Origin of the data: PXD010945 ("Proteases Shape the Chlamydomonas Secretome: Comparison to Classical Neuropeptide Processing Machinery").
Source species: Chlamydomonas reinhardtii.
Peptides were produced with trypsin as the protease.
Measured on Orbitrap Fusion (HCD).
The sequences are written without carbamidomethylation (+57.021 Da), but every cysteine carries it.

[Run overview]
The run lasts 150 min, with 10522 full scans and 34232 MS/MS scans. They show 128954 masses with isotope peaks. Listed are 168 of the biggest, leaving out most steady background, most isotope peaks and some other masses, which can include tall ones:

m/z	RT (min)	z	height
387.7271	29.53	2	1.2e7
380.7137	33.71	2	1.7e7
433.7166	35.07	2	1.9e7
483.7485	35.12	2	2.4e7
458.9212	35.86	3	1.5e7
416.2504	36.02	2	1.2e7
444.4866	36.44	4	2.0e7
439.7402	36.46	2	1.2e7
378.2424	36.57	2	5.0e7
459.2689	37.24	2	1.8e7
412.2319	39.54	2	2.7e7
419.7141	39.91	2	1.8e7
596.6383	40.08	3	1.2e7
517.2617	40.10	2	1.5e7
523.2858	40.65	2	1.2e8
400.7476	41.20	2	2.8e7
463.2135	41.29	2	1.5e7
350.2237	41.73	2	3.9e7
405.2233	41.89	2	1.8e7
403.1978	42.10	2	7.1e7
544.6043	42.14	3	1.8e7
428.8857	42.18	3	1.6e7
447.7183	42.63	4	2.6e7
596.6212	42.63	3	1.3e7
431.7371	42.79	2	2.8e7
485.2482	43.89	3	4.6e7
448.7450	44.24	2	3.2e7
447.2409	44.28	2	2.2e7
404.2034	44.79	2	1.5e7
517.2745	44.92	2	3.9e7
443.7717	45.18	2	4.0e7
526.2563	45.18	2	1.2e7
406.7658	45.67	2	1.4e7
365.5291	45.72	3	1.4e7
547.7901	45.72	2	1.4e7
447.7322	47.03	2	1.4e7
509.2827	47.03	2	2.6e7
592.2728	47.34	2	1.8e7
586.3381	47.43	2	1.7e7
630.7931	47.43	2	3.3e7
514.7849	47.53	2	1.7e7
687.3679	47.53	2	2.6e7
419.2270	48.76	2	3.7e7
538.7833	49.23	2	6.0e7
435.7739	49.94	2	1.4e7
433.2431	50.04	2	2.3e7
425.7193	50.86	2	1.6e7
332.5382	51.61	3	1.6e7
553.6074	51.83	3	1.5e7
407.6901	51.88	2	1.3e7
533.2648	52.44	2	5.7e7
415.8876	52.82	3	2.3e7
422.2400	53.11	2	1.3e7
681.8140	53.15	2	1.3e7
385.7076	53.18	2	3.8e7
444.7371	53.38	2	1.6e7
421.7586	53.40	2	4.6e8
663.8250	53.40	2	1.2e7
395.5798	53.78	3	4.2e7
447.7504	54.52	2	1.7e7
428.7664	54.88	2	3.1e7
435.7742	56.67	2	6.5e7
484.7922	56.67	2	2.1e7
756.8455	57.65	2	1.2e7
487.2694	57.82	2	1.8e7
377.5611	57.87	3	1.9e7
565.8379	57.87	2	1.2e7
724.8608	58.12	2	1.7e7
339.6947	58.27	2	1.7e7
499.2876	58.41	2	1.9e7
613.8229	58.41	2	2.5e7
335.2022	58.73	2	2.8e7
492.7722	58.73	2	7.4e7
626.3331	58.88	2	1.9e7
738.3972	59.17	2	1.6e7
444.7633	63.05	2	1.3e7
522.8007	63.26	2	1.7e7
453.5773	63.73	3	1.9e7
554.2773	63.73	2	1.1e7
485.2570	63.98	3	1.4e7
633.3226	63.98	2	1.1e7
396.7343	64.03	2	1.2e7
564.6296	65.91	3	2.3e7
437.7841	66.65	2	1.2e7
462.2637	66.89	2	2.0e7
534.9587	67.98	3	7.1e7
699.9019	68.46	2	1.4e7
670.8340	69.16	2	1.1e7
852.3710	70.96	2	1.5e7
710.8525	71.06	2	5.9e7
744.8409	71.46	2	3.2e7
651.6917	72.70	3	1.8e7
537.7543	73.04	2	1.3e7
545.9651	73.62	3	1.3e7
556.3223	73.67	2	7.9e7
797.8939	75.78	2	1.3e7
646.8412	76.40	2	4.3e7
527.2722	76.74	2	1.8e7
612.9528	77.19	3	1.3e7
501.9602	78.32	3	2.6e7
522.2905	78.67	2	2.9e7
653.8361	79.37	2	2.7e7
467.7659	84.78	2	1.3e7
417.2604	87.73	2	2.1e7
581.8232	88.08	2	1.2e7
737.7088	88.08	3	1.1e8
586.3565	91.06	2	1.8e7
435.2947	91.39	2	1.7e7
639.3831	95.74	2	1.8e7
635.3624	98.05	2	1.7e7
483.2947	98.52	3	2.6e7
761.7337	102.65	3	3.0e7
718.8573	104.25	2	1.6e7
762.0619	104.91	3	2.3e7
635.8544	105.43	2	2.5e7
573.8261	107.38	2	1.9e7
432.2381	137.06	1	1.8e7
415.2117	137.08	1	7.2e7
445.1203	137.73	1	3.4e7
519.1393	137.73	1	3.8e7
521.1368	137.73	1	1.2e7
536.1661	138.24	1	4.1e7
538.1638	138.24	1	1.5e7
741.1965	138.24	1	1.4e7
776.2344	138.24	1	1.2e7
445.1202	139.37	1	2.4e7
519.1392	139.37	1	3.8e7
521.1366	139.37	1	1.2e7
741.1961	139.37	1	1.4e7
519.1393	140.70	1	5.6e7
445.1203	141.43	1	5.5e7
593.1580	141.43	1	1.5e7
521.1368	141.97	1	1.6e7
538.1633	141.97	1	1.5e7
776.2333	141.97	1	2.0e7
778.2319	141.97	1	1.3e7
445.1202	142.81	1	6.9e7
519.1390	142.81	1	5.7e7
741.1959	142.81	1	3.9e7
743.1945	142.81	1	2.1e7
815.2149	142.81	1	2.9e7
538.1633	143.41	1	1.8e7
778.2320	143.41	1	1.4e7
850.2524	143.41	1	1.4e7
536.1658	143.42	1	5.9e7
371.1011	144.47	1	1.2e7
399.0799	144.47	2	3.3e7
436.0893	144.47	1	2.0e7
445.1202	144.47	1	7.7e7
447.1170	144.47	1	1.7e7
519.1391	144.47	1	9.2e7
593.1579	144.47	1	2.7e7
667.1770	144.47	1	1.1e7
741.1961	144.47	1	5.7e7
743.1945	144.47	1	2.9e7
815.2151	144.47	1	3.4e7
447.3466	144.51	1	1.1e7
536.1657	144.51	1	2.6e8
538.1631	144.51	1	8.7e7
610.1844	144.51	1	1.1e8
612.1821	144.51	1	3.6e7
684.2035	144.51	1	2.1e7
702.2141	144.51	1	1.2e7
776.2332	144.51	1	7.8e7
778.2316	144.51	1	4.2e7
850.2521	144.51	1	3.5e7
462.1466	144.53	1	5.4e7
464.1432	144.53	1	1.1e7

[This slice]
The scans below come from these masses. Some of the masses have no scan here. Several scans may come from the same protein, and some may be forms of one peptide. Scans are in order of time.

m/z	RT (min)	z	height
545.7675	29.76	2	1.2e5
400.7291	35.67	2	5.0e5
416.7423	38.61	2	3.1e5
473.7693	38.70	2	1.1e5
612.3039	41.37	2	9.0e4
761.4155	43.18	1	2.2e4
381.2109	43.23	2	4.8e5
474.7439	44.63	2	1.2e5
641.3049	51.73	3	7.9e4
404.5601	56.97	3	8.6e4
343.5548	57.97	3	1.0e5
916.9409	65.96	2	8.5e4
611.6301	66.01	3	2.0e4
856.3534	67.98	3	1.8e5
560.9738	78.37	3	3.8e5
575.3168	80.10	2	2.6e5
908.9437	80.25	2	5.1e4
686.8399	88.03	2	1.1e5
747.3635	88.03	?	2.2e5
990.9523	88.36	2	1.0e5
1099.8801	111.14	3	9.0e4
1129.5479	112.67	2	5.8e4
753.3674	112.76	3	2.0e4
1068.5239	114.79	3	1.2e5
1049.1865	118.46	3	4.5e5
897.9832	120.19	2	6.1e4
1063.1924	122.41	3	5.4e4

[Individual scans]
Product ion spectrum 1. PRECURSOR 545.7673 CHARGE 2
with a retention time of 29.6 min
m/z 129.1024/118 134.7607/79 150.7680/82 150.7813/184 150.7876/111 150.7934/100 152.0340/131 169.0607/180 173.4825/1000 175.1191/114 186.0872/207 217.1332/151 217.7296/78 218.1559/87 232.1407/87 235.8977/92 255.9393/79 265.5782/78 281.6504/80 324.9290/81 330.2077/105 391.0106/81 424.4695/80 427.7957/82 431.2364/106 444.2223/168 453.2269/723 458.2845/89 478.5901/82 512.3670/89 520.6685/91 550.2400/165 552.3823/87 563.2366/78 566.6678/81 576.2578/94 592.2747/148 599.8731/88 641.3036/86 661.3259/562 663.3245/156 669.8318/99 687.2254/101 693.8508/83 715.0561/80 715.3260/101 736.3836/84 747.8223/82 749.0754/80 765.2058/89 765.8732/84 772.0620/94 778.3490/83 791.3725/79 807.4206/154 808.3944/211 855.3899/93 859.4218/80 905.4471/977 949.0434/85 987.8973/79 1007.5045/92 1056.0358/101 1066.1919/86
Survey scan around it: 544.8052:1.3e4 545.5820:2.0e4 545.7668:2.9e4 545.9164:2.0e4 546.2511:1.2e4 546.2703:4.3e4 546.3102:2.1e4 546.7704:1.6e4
Call: GQPFTEQQR [0.99]
Fragment matches: 905.4471 = y7+; 453.2269 = y7++; 661.3259 = y5+; 808.3944 = y6+; 186.0872 = b2+; 169.0607 = b2-NH3+; 444.2223 = y7-H2O++; 175.1191 = y1+; 431.2364 = y3+; 791.3725 = y6-NH3+

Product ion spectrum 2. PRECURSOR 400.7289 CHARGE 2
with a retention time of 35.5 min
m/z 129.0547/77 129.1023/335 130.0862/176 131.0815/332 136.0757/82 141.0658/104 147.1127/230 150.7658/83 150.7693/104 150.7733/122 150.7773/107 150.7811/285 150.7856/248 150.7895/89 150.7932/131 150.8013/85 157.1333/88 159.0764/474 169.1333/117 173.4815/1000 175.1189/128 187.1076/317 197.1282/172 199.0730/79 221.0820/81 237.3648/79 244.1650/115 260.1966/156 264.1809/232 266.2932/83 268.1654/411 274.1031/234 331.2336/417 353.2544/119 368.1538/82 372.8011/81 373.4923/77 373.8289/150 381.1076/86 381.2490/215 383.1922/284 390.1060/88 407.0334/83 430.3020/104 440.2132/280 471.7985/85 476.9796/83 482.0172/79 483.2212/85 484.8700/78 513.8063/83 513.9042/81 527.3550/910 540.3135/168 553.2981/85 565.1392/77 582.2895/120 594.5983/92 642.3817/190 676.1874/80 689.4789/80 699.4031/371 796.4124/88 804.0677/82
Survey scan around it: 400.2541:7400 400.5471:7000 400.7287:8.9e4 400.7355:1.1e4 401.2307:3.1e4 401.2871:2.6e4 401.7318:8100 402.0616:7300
Call: TGDPVAIK [0.99]
Fragment matches: 527.3550 = y5+; 159.0764 = b2+; 331.2336 = y3+; 268.1654 = internal-PVA; 699.4031 = y7+; 129.1023 = y1-H2O+; 131.0815 = a2+; 383.1922 = internal-DPVA; 274.1031 = b3+; 264.1809 = y5++; 147.1127 = y1+; 381.2490 = internal-PVAI; 642.3817 = y6+; 130.0862 = y1-NH3+; 260.1966 = y2+; 141.0658 = b2-H2O+; 430.3020 = y4+

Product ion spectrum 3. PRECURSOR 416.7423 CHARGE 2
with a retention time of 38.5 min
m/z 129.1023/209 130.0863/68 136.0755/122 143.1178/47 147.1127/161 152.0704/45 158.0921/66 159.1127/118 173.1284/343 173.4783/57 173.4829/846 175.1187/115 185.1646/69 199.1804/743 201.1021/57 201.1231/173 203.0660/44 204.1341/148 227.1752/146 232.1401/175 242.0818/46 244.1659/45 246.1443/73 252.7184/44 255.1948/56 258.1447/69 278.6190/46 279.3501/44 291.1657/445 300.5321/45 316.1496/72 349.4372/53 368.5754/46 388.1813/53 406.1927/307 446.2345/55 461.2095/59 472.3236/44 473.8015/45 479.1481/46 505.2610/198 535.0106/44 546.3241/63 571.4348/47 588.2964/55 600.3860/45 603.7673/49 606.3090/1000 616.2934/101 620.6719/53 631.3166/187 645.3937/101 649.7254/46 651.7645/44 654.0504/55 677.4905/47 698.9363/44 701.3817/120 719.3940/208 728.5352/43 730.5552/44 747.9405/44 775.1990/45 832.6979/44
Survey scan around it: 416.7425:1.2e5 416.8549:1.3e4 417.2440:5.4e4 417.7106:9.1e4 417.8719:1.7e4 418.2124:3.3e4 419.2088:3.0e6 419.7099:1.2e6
Call: LLTVDSGK [0.99]
Fragment matches: 606.3090 = y6+; 199.1804 = a2+; 291.1657 = y3+; 173.1284 = internal-TV-CO; 406.1927 = y4+; 129.1023 = y1-H2O+; 719.3940 = y7+; 505.2610 = y5+; 201.1231 = internal-TV; 147.1127 = y1+; 204.1341 = y2+; 227.1752 = b2+; 701.3817 = y7-H2O+; 316.1496 = internal-TVD; 130.0863 = y1-NH3+; 588.2964 = y6-H2O+; 388.1813 = y4-H2O+; 203.0660 = internal-DS

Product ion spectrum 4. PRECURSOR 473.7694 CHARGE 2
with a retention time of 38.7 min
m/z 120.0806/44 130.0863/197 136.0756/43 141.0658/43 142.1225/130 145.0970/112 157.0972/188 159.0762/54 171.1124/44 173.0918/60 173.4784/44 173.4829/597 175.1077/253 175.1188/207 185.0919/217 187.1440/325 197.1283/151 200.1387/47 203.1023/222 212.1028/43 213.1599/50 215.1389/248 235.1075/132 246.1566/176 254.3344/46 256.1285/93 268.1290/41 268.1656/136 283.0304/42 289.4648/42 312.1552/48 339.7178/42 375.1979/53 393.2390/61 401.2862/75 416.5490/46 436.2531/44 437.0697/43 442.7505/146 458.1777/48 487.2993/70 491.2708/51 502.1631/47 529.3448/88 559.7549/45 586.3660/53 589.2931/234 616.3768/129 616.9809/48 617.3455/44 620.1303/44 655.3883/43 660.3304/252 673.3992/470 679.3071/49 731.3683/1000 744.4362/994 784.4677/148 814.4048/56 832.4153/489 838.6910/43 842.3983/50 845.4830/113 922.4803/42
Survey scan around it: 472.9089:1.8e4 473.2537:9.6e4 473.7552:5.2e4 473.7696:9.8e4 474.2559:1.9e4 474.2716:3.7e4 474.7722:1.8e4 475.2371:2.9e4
Call: TTAGSQILR [0.99]
Fragment matches: 744.4362 = y7+; 673.3992 = y6+; 175.1077 = a2+; 203.1023 = b2+; 185.0919 = b2-H2O+; 175.1188 = y1+; 616.3768 = y5+; 845.4830 = y8+; 256.1285 = b3-H2O+; 529.3448 = y4+; 401.2862 = y3+; 655.3883 = y6-H2O+
Probable co-eluting peptide: ITAADVEAR (2+, m/z 473.25): 215.1389 = b2+; 246.1566 = y2+; 375.1979 = y3+; 589.2931 = y5+; 660.3304 = y6+; 731.3683 = y7+; 832.4153 = y8+

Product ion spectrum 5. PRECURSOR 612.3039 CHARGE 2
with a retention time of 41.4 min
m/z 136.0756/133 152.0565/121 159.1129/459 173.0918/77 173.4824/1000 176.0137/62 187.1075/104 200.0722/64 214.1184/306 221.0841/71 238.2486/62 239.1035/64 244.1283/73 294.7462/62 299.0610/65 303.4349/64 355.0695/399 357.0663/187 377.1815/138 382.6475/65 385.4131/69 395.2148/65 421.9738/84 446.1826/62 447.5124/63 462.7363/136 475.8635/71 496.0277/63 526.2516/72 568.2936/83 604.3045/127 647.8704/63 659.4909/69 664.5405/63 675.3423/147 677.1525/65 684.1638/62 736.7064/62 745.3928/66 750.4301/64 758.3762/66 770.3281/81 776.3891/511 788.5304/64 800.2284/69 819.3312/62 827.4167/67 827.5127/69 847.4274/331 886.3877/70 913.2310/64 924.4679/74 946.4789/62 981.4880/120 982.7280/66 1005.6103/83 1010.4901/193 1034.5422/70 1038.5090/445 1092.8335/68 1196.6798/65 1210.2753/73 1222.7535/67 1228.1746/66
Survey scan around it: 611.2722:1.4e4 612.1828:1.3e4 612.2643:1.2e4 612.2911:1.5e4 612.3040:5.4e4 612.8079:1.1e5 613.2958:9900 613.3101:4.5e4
Call: VNYATATADAAR [0.90]
Fragment matches: 776.3891 = y8+; 847.4274 = y9+; 214.1184 = b2+; 1010.4901 = y10+; 675.3423 = y7+; 377.1815 = b3+; 136.0756 = imm(Y); 604.3045 = y6+; 244.1283 = internal-ATA; 758.3762 = y8-H2O+

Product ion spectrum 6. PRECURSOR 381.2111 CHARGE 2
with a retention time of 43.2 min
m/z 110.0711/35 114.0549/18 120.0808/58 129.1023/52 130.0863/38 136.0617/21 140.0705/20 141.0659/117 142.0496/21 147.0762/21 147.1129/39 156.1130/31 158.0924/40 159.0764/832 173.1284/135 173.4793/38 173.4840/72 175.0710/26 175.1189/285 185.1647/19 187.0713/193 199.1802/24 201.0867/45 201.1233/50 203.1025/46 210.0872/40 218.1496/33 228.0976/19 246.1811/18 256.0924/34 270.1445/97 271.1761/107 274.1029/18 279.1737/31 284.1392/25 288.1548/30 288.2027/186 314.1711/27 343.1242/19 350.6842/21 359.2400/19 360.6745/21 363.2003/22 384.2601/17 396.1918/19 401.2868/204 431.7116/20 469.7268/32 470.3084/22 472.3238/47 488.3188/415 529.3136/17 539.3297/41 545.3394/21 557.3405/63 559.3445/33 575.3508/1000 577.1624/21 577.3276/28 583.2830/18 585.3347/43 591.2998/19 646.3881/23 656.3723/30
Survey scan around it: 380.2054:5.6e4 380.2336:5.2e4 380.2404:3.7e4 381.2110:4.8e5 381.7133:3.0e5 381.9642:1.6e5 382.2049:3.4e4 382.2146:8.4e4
Call: DASSLIR [0.99]
Fragment matches: 575.3508 = y5+; 159.0764 = a2+; 488.3188 = y4+; 175.1189 = y1+; 401.2868 = y3+; 187.0713 = b2+; 288.2027 = y2+; 173.1284 = internal-SL-CO; 271.1761 = y2-NH3+; 270.1445 = internal-SSL-H2O; 557.3405 = y5-H2O+; 201.1233 = internal-SL; 158.0924 = y1-NH3+; 256.0924 = b3-H2O+; 279.1737 = y5-H2O++; 288.1548 = internal-SSL; 175.0710 = internal-SS; 646.3881 = y6+; 470.3084 = y4-H2O+; 147.0762 = internal-SS-CO; 343.1242 = b4-H2O+; 274.1029 = b3+; 384.2601 = y3-NH3+

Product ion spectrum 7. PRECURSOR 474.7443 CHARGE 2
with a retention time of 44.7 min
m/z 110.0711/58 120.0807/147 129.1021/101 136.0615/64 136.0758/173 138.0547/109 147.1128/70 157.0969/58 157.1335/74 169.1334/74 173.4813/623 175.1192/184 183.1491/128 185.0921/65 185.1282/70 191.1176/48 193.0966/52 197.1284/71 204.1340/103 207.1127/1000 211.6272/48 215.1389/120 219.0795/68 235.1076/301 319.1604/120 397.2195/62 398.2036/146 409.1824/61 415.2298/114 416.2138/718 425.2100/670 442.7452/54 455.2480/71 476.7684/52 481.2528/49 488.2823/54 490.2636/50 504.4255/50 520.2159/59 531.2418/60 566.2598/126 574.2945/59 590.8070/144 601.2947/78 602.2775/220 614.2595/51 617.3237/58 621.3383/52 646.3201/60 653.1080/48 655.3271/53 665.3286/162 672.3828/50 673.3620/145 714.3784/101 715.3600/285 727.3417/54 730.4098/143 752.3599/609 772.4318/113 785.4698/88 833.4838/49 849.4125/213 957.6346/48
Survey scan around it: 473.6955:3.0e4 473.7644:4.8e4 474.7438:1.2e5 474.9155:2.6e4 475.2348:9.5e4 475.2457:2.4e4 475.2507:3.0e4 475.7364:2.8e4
Call: SFIADPNGK [0.99]
Fragment matches: 207.1127 = a2+; 235.1076 = b2+; 120.0807 = imm(F); 398.2036 = y4-NH3+; 415.2298 = y4+; 204.1340 = y2+; 714.3784 = y7+; 129.1021 = y1-H2O+; 601.2947 = y6+; 147.1128 = y1+; 397.2195 = y4-H2O+; 727.3417 = b7-H2O+

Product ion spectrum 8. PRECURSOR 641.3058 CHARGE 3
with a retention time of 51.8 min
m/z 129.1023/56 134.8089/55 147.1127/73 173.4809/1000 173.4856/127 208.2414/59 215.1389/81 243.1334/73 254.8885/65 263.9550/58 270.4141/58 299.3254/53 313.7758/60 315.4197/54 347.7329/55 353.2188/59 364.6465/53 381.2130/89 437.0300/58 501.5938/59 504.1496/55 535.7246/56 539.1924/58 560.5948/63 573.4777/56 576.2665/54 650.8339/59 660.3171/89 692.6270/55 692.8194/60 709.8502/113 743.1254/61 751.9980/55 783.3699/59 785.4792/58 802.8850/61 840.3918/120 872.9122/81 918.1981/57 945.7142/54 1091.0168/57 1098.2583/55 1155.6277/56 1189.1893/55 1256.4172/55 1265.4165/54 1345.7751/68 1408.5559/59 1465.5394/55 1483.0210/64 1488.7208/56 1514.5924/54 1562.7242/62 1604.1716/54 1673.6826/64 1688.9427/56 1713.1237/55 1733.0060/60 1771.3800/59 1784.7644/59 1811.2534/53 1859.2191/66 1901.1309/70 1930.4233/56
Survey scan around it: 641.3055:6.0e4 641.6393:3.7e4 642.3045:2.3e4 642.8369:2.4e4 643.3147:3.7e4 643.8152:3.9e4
Call: LENM[Oxidation]VM[Oxidation]LNERDDSPVK [0.90]
Fragment matches: 840.3918 = y14++; 709.8502 = y12++; 660.3171 = y6+; 215.1389 = a2+; 243.1334 = b2+; 147.1127 = y1+; 560.5948 = y14+++; 783.3699 = y13++; 129.1023 = y1-H2O+

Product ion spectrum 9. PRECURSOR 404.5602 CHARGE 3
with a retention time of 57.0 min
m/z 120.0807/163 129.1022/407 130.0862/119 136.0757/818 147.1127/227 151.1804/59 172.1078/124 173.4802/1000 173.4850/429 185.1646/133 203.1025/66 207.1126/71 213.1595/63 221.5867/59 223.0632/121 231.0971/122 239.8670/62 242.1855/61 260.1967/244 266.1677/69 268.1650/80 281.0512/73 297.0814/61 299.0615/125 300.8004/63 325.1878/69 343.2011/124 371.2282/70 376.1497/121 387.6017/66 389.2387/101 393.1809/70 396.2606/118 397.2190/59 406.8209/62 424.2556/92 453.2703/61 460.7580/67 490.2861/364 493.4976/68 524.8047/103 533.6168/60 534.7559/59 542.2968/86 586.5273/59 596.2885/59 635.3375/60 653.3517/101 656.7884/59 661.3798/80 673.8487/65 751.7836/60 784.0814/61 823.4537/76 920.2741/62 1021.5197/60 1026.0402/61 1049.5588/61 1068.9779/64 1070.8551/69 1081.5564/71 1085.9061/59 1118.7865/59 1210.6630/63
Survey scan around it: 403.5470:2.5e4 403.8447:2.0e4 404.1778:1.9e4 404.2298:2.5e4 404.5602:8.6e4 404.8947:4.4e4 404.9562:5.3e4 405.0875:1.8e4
Call: YKPGLYTELK [0.99]
Fragment matches: 136.0757 = imm(Y); 129.1022 = y1-H2O+; 490.2861 = y4+; 260.1967 = y2+; 147.1127 = y1+; 130.0862 = y1-NH3+; 396.2606 = internal-KPGL; 524.8047 = y9++; 389.2387 = y3+; 653.3517 = y5+; 542.2968 = b5-NH3+; 268.1650 = internal-PGL; 823.4537 = y7+; 371.2282 = y3-H2O+; 460.7580 = y8++; 242.1855 = y2-H2O+; 635.3375 = y5-H2O+

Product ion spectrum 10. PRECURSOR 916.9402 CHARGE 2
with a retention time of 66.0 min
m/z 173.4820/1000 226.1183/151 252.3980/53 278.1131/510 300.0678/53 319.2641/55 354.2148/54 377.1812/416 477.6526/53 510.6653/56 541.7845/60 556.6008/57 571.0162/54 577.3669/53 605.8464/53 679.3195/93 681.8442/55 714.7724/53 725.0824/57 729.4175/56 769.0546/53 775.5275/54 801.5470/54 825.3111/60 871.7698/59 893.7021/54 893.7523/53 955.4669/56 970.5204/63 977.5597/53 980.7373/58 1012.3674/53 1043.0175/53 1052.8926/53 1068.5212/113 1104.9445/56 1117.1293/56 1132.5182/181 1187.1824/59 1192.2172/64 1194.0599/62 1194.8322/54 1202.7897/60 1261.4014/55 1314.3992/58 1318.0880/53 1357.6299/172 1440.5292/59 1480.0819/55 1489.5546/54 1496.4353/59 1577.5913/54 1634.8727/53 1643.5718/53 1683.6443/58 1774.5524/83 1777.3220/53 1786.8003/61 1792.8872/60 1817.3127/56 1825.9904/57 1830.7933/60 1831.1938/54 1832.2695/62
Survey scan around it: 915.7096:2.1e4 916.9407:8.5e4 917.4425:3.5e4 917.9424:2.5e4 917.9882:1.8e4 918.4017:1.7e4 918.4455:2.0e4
Call: YNVVPQPGSPEEEM[Oxidation]LK [0.90]
Fragment matches: 278.1131 = b2+; 377.1812 = b3+; 1132.5182 = y10+; 1357.6299 = y12+; 1068.5212 = y10-CH4SO+; 679.3195 = y12++

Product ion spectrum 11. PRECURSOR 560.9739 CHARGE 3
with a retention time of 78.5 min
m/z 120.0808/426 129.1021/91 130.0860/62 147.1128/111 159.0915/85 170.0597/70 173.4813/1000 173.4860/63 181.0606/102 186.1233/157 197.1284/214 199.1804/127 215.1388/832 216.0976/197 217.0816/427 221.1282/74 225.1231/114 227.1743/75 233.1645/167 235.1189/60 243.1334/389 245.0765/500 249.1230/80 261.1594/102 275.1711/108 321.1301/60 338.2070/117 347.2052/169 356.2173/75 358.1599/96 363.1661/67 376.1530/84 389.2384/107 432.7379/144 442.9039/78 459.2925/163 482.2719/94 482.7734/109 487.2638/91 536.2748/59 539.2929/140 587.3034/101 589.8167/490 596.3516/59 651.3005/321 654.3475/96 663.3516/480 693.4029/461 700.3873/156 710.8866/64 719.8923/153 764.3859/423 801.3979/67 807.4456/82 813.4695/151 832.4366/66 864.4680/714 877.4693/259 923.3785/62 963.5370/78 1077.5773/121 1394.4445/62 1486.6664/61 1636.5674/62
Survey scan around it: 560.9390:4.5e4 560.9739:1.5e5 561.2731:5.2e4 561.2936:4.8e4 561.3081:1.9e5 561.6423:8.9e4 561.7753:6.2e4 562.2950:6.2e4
Call: EIIFTNVGNPHALGAK [0.90]
Fragment matches: 215.1388 = a2+; 864.4680 = y9+; 589.8167 = y12++; 663.3516 = y13++; 693.4029 = y7+; 120.0808 = imm(F); 243.1334 = b2+; 216.0976 = internal-TN; 347.2052 = y7++; 233.1645 = internal-IF-CO; 459.2925 = y5+; 719.8923 = y14++; 432.7379 = y9++; 539.2929 = y11++; 199.1804 = internal-II-CO; 1077.5773 = y11+; 338.2070 = b3-H2O+; 225.1231 = b2-H2O+; 147.1128 = y1+; 482.7734 = y10++ isotope; 275.1711 = y3+; 261.1594 = internal-IF; 654.3475 = y13-H2O++; 482.2719 = y10++; 129.1021 = y1-H2O+; 807.4456 = y8+; 249.1230 = internal-FT; 963.5370 = y10+; 227.1743 = internal-II; 356.2173 = b3+; 221.1282 = internal-FT-CO; 363.1661 = internal-FTN; 710.8866 = y14-H2O++; 130.0860 = y1-NH3+; 235.1189 = internal-PH; 596.3516 = y6+

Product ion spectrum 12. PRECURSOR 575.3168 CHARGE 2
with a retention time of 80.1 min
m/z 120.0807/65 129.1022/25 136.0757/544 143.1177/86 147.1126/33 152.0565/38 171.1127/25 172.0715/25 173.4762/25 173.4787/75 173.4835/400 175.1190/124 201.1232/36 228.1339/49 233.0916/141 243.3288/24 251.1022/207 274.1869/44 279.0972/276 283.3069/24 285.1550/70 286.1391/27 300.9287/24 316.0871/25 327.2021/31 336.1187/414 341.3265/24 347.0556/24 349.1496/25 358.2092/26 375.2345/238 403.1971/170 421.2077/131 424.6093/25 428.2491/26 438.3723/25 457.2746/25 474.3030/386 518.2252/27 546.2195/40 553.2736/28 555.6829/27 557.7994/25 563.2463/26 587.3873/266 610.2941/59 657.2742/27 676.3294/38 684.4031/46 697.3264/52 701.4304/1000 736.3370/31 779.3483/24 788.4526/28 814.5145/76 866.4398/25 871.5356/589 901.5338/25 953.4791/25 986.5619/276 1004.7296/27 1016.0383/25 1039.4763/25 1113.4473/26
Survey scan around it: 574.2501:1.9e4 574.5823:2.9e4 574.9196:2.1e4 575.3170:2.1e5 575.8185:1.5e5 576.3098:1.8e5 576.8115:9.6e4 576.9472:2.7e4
Call: YDGINLVTVR [0.99]
Fragment matches: 701.4304 = y6+; 871.5356 = y8+; 136.0757 = imm(Y); 336.1187 = b3+; 474.3030 = y4+; 986.5619 = y9+; 279.0972 = b2+; 587.3873 = y5+; 375.2345 = y3+; 251.1022 = a2+; 175.1190 = y1+; 143.1177 = internal-GI-CO; 814.5145 = y7+; 285.1550 = internal-GIN; 228.1339 = internal-IN; 684.4031 = y6-NH3+; 274.1869 = y2+; 546.2195 = b5-NH3+; 676.3294 = b6+; 201.1232 = internal-VT; 327.2021 = internal-NLV; 286.1391 = internal-DGI; 358.2092 = y3-NH3+; 563.2463 = b5+; 428.2491 = internal-NLVT; 457.2746 = y4-NH3+; 171.1127 = internal-GI

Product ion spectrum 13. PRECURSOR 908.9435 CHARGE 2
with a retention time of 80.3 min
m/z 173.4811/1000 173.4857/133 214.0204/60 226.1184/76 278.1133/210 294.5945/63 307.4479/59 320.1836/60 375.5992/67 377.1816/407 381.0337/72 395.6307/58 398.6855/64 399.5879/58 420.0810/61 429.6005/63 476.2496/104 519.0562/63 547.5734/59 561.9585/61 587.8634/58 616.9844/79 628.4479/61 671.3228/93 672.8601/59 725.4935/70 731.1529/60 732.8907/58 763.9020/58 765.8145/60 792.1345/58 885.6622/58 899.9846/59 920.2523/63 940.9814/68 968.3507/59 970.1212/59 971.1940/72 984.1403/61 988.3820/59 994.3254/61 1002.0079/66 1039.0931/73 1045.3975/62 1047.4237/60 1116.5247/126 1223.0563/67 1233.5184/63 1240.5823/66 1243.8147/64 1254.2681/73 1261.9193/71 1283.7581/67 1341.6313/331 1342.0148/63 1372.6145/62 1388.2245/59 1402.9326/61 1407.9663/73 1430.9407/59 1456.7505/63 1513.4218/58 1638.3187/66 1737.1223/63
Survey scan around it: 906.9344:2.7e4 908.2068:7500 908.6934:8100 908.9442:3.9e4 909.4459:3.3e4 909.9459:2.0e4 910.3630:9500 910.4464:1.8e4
Relative to scan 10, the neutral mass is about 15.99 Da lighter. The peaks in common include scan 10's b2+ and b3+. Moved by the same mass, divided by the ion's charge: scan 10's y10+ to 1116.5247, y12+ to 1341.6313, y12++ to 671.3228.
Call: YNVVPQPGSPEEEMLK [0.90]
Fragment matches: 377.1816 = b3+; 1341.6313 = y12+; 278.1133 = b2+; 1116.5247 = y10+; 476.2496 = b4+; 671.3228 = y12++

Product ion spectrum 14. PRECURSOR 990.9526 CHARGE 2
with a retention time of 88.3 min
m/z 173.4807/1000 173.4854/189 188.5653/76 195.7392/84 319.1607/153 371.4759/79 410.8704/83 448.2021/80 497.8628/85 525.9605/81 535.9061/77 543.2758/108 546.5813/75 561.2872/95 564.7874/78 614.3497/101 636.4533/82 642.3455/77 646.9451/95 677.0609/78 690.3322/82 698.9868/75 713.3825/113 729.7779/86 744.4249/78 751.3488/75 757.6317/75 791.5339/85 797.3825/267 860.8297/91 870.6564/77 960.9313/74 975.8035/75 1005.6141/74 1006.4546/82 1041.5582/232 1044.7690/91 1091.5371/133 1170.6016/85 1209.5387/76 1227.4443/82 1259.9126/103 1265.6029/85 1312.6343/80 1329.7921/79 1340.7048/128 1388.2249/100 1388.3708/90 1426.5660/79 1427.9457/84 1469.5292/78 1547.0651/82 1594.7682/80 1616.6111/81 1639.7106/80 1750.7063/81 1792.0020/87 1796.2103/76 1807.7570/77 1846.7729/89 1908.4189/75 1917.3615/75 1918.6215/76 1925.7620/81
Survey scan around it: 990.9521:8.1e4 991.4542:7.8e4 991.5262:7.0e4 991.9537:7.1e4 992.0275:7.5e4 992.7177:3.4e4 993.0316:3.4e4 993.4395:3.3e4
Call: DASNPNAGYGITCVLEDGK [0.90]
Fragment matches: 797.3825 = y15++; 319.1607 = y3+; 1091.5371 = y10+; 543.2758 = y5-H2O+; 561.2872 = y5+; 448.2021 = y4+; 642.3455 = y6-H2O+

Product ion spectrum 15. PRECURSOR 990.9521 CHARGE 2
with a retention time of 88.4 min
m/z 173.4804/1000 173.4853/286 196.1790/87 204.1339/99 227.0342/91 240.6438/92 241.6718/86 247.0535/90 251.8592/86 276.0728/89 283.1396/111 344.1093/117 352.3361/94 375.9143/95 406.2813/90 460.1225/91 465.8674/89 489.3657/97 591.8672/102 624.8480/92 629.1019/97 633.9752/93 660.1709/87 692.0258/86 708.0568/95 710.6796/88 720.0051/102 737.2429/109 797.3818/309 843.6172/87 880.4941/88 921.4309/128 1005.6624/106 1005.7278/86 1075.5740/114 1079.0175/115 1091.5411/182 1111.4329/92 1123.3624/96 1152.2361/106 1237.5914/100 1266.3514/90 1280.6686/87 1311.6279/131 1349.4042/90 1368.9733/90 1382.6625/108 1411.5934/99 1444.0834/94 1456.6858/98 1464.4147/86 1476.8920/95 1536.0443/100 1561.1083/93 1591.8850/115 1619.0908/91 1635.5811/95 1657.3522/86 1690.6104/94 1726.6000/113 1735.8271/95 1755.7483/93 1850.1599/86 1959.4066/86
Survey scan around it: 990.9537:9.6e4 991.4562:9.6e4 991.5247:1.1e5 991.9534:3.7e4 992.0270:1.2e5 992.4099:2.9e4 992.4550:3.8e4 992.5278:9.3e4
Call: DASNPNAGYGITCVLEDGK [0.90]
Fragment matches: 797.3818 = y15++; 1091.5411 = y10+; 1311.6279 = y12+; 921.4309 = y8+; 1382.6625 = y13+; 204.1339 = y2+

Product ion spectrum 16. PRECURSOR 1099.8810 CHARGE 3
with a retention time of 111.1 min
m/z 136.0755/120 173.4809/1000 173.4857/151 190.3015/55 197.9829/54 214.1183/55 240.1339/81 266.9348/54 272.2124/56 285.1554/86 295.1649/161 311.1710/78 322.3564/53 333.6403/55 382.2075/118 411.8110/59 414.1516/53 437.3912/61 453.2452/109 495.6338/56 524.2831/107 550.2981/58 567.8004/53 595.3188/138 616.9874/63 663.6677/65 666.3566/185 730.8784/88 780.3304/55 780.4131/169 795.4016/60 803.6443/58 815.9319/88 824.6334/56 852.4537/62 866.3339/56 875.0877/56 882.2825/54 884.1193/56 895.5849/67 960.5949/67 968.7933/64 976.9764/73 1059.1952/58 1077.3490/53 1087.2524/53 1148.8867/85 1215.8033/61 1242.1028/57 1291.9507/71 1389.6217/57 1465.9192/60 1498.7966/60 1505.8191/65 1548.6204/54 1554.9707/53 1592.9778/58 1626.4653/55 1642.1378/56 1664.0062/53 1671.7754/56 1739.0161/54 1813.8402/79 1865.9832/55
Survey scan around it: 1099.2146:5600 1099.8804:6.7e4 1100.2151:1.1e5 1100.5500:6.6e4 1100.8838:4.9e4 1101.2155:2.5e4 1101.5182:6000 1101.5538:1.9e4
Call: AAAAPAAAAPAASASPAAAVAAAAADDKTAGDDLSAYL [0.60]
Fragment matches: 666.3566 = b9+; 295.1649 = y2+; 595.3188 = b8+; 136.0755 = imm(Y); 382.2075 = b5+; 453.2452 = b6+; 524.2831 = b7+; 285.1554 = b4+; 214.1183 = b3+

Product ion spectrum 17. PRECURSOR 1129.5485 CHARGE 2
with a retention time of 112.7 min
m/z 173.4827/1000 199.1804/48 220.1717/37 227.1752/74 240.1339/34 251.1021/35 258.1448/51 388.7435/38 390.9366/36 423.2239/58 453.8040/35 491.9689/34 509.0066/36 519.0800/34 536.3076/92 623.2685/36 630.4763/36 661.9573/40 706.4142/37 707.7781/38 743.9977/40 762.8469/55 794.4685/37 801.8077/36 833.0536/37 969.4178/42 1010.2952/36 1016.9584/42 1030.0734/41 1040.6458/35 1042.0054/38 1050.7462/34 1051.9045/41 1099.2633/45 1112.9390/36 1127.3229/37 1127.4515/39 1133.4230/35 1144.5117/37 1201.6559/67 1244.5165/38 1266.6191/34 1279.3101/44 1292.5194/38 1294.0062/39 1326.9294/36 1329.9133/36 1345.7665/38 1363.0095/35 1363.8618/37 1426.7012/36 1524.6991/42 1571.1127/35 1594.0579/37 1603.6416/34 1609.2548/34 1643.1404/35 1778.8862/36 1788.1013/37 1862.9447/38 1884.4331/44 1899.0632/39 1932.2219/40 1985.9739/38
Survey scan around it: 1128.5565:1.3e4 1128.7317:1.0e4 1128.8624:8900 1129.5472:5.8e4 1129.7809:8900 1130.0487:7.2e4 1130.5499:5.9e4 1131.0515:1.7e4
Call: ILLSGYSPFDDDNDAVLFEK [0.85]
Fragment matches: 536.3076 = y4+; 227.1752 = b2+; 423.2239 = y3+; 762.8469 = y13++; 258.1448 = y2-H2O+; 199.1804 = a2+; 1524.6991 = y13+; 706.4142 = y6+

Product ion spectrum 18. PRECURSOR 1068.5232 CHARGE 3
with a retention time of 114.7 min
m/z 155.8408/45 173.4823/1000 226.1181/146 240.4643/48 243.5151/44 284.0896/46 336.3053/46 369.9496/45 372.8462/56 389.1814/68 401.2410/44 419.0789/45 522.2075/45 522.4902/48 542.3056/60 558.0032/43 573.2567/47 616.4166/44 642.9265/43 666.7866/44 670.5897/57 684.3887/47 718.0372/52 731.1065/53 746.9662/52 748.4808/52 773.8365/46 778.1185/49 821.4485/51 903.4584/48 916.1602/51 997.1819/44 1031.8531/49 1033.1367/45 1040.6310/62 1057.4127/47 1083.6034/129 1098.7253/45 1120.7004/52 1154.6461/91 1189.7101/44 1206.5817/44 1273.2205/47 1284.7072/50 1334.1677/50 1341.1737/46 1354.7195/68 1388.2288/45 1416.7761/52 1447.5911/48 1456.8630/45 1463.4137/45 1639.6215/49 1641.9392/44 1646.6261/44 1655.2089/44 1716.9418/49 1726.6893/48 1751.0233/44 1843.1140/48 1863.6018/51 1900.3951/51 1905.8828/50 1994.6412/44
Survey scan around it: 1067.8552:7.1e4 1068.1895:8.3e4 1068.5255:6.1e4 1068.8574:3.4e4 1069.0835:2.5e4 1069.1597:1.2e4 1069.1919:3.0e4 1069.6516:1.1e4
Call: FFSPETVLSTM[Oxidation]CGSPQYVAPEVLGVGDGLK picked at isotope +2 [0.60]
Fragment matches: 1083.6034 = y11+; 1154.6461 = y12+; 542.3056 = y11++; 1416.7761 = y14+; 821.4485 = y16++; 903.4584 = b8-H2O+

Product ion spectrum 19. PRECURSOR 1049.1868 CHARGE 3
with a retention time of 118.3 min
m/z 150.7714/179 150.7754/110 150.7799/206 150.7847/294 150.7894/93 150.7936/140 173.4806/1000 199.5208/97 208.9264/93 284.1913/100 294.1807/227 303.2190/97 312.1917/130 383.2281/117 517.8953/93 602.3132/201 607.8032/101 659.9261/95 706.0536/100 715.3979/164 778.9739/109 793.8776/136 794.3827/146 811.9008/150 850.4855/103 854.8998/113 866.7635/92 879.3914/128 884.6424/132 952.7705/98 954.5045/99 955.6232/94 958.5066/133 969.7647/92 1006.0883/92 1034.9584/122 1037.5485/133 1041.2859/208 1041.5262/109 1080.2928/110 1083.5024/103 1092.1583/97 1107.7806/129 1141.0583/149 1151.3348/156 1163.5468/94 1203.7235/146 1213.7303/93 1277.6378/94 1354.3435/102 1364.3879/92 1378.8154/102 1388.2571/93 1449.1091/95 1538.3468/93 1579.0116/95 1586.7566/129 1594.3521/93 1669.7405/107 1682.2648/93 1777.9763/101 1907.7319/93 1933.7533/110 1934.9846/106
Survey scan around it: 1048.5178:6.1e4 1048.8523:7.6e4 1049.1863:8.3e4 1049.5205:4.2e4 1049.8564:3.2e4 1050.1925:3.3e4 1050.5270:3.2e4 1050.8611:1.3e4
Call: unknown

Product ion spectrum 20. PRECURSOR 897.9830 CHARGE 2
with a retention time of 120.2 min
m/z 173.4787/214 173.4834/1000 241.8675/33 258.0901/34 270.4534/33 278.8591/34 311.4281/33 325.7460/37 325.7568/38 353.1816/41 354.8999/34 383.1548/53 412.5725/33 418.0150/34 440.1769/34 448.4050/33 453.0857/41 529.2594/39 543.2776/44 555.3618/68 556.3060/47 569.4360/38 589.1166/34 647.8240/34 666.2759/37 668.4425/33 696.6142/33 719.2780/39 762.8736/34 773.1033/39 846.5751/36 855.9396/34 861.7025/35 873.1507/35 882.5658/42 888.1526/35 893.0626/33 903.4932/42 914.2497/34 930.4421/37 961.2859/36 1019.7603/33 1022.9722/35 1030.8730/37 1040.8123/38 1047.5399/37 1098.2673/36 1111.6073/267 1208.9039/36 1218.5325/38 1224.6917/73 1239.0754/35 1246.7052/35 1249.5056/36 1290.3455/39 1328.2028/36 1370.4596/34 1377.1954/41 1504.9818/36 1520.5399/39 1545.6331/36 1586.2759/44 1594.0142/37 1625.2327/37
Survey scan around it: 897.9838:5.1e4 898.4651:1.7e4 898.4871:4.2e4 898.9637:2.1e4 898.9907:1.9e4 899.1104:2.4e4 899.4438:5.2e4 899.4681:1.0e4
Call: EVGDGILPCWLPIVAR [0.90]
Fragment matches: 1111.6073 = y9+; 1224.6917 = y10+; 555.3618 = y5+; 383.1548 = b4-H2O+; 556.3060 = y9++; 440.1769 = b5-H2O+; 668.4425 = y6+

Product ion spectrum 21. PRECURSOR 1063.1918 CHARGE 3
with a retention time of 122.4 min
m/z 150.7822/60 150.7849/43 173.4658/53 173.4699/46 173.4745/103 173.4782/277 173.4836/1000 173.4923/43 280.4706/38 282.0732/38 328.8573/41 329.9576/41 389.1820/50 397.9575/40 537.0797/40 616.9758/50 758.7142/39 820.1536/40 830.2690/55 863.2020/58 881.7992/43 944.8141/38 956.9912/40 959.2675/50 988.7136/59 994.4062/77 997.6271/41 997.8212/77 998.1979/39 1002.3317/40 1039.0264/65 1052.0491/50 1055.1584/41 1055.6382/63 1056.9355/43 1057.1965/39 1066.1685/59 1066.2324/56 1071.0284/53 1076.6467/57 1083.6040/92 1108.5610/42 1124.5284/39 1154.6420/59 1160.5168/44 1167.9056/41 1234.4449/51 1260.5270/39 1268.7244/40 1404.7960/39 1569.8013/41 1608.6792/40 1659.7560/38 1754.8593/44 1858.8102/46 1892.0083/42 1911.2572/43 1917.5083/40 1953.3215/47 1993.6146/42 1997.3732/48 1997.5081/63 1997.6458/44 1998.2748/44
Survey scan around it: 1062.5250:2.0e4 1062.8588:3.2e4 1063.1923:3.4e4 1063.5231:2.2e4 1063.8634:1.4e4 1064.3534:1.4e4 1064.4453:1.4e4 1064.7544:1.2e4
Call: FFSPETVLSTMCGSPQYVAPEVLGVGDGLK picked at isotope +2 [0.55]
Fragment matches: 1083.6040 = y11+; 1039.0264 = y20++; 1154.6420 = y12+; 1124.5284 = y22-NH3++

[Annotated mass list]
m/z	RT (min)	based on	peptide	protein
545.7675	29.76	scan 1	GQPFTEQQR	CPX2
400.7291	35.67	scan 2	TGDPVAIK	Protein kinase domain-containing protein (A0A2K3DBM5)
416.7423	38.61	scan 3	LLTVDSGK	Protein kinase domain-containing protein (A0A2K3DBM5)
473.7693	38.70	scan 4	TTAGSQILR	GATA
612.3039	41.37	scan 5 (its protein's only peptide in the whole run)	VNYATATADAAR	Uncharacterized protein (A8J9F7) (rests on one peptide)
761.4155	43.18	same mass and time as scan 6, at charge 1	DASSLIR	Protein kinase domain-containing protein (A0A2K3DBM5)
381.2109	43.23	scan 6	DASSLIR	Protein kinase domain-containing protein (A0A2K3DBM5)
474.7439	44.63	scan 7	SFIADPNGK	Protein kinase domain-containing protein (A0A2K3DBM5)
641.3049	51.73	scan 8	LENM[Oxidation]VM[Oxidation]LNERDDSPVK	Protein kinase domain-containing protein (A0A2K3DBM5)
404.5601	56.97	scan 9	YKPGLYTELK	CPX2
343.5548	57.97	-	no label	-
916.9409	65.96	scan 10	YNVVPQPGSPEEEM[Oxidation]LK	CPX2
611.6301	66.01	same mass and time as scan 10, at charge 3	YNVVPQPGSPEEEM[Oxidation]LK	CPX2
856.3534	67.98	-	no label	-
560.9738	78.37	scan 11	EIIFTNVGNPHALGAK	Aminotransferase class I/classII large domain-containing protein (A8HZZ4)
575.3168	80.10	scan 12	YDGINLVTVR	Isopropylmalate dehydrogenase-like domain-containing protein (A0A2K3E3Z0)
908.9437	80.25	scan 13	YNVVPQPGSPEEEMLK	CPX2
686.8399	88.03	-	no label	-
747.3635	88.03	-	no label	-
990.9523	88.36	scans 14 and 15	DASNPNAGYGITCVLEDGK	CPX2
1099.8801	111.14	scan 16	AAAAPAAAAPAASASPAAAVAAAAADDKTAGDDLSAYL (uncertain)	Protein kinase domain-containing protein (A0A2K3DBM5), if the peptide is right
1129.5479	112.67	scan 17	ILLSGYSPFDDDNDAVLFEK	Protein kinase domain-containing protein (A0A2K3DBM5)
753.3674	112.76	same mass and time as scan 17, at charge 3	ILLSGYSPFDDDNDAVLFEK	Protein kinase domain-containing protein (A0A2K3DBM5)
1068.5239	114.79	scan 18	FFSPETVLSTM[Oxidation]CGSPQYVAPEVLGVGDGLK picked at isotope +2 (uncertain)	Protein kinase domain-containing protein (A0A2K3DBM5), if the peptide is right
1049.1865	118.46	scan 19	no label	-
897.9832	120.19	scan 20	EVGDGILPCWLPIVAR	CPX2
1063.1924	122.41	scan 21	FFSPETVLSTMCGSPQYVAPEVLGVGDGLK picked at isotope +2 (uncertain)	Protein kinase domain-containing protein (A0A2K3DBM5), if the peptide is right

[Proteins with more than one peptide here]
- Scans 1, 9, 10, 13, 14, 15 and 20: 5 peptides of Coproporphyrinogen III oxidase isoform CPX2 (CPX2, Q4U0V8). These scans cover residues 82-100, 204-213, 254-269, 272-280 and 325-340 of its 349 residues.
- Scans 2, 3, 6, 7, 8 and 17: 6 peptides of Protein kinase domain-containing protein (CHLRE_10g457700v5, A0A2K3DBM5). These scans cover residues 50-57, 125-131, 152-167, 222-241, 268-275 and 324-332 of its 370 residues. Scans 16, 18 and 21 may belong here too.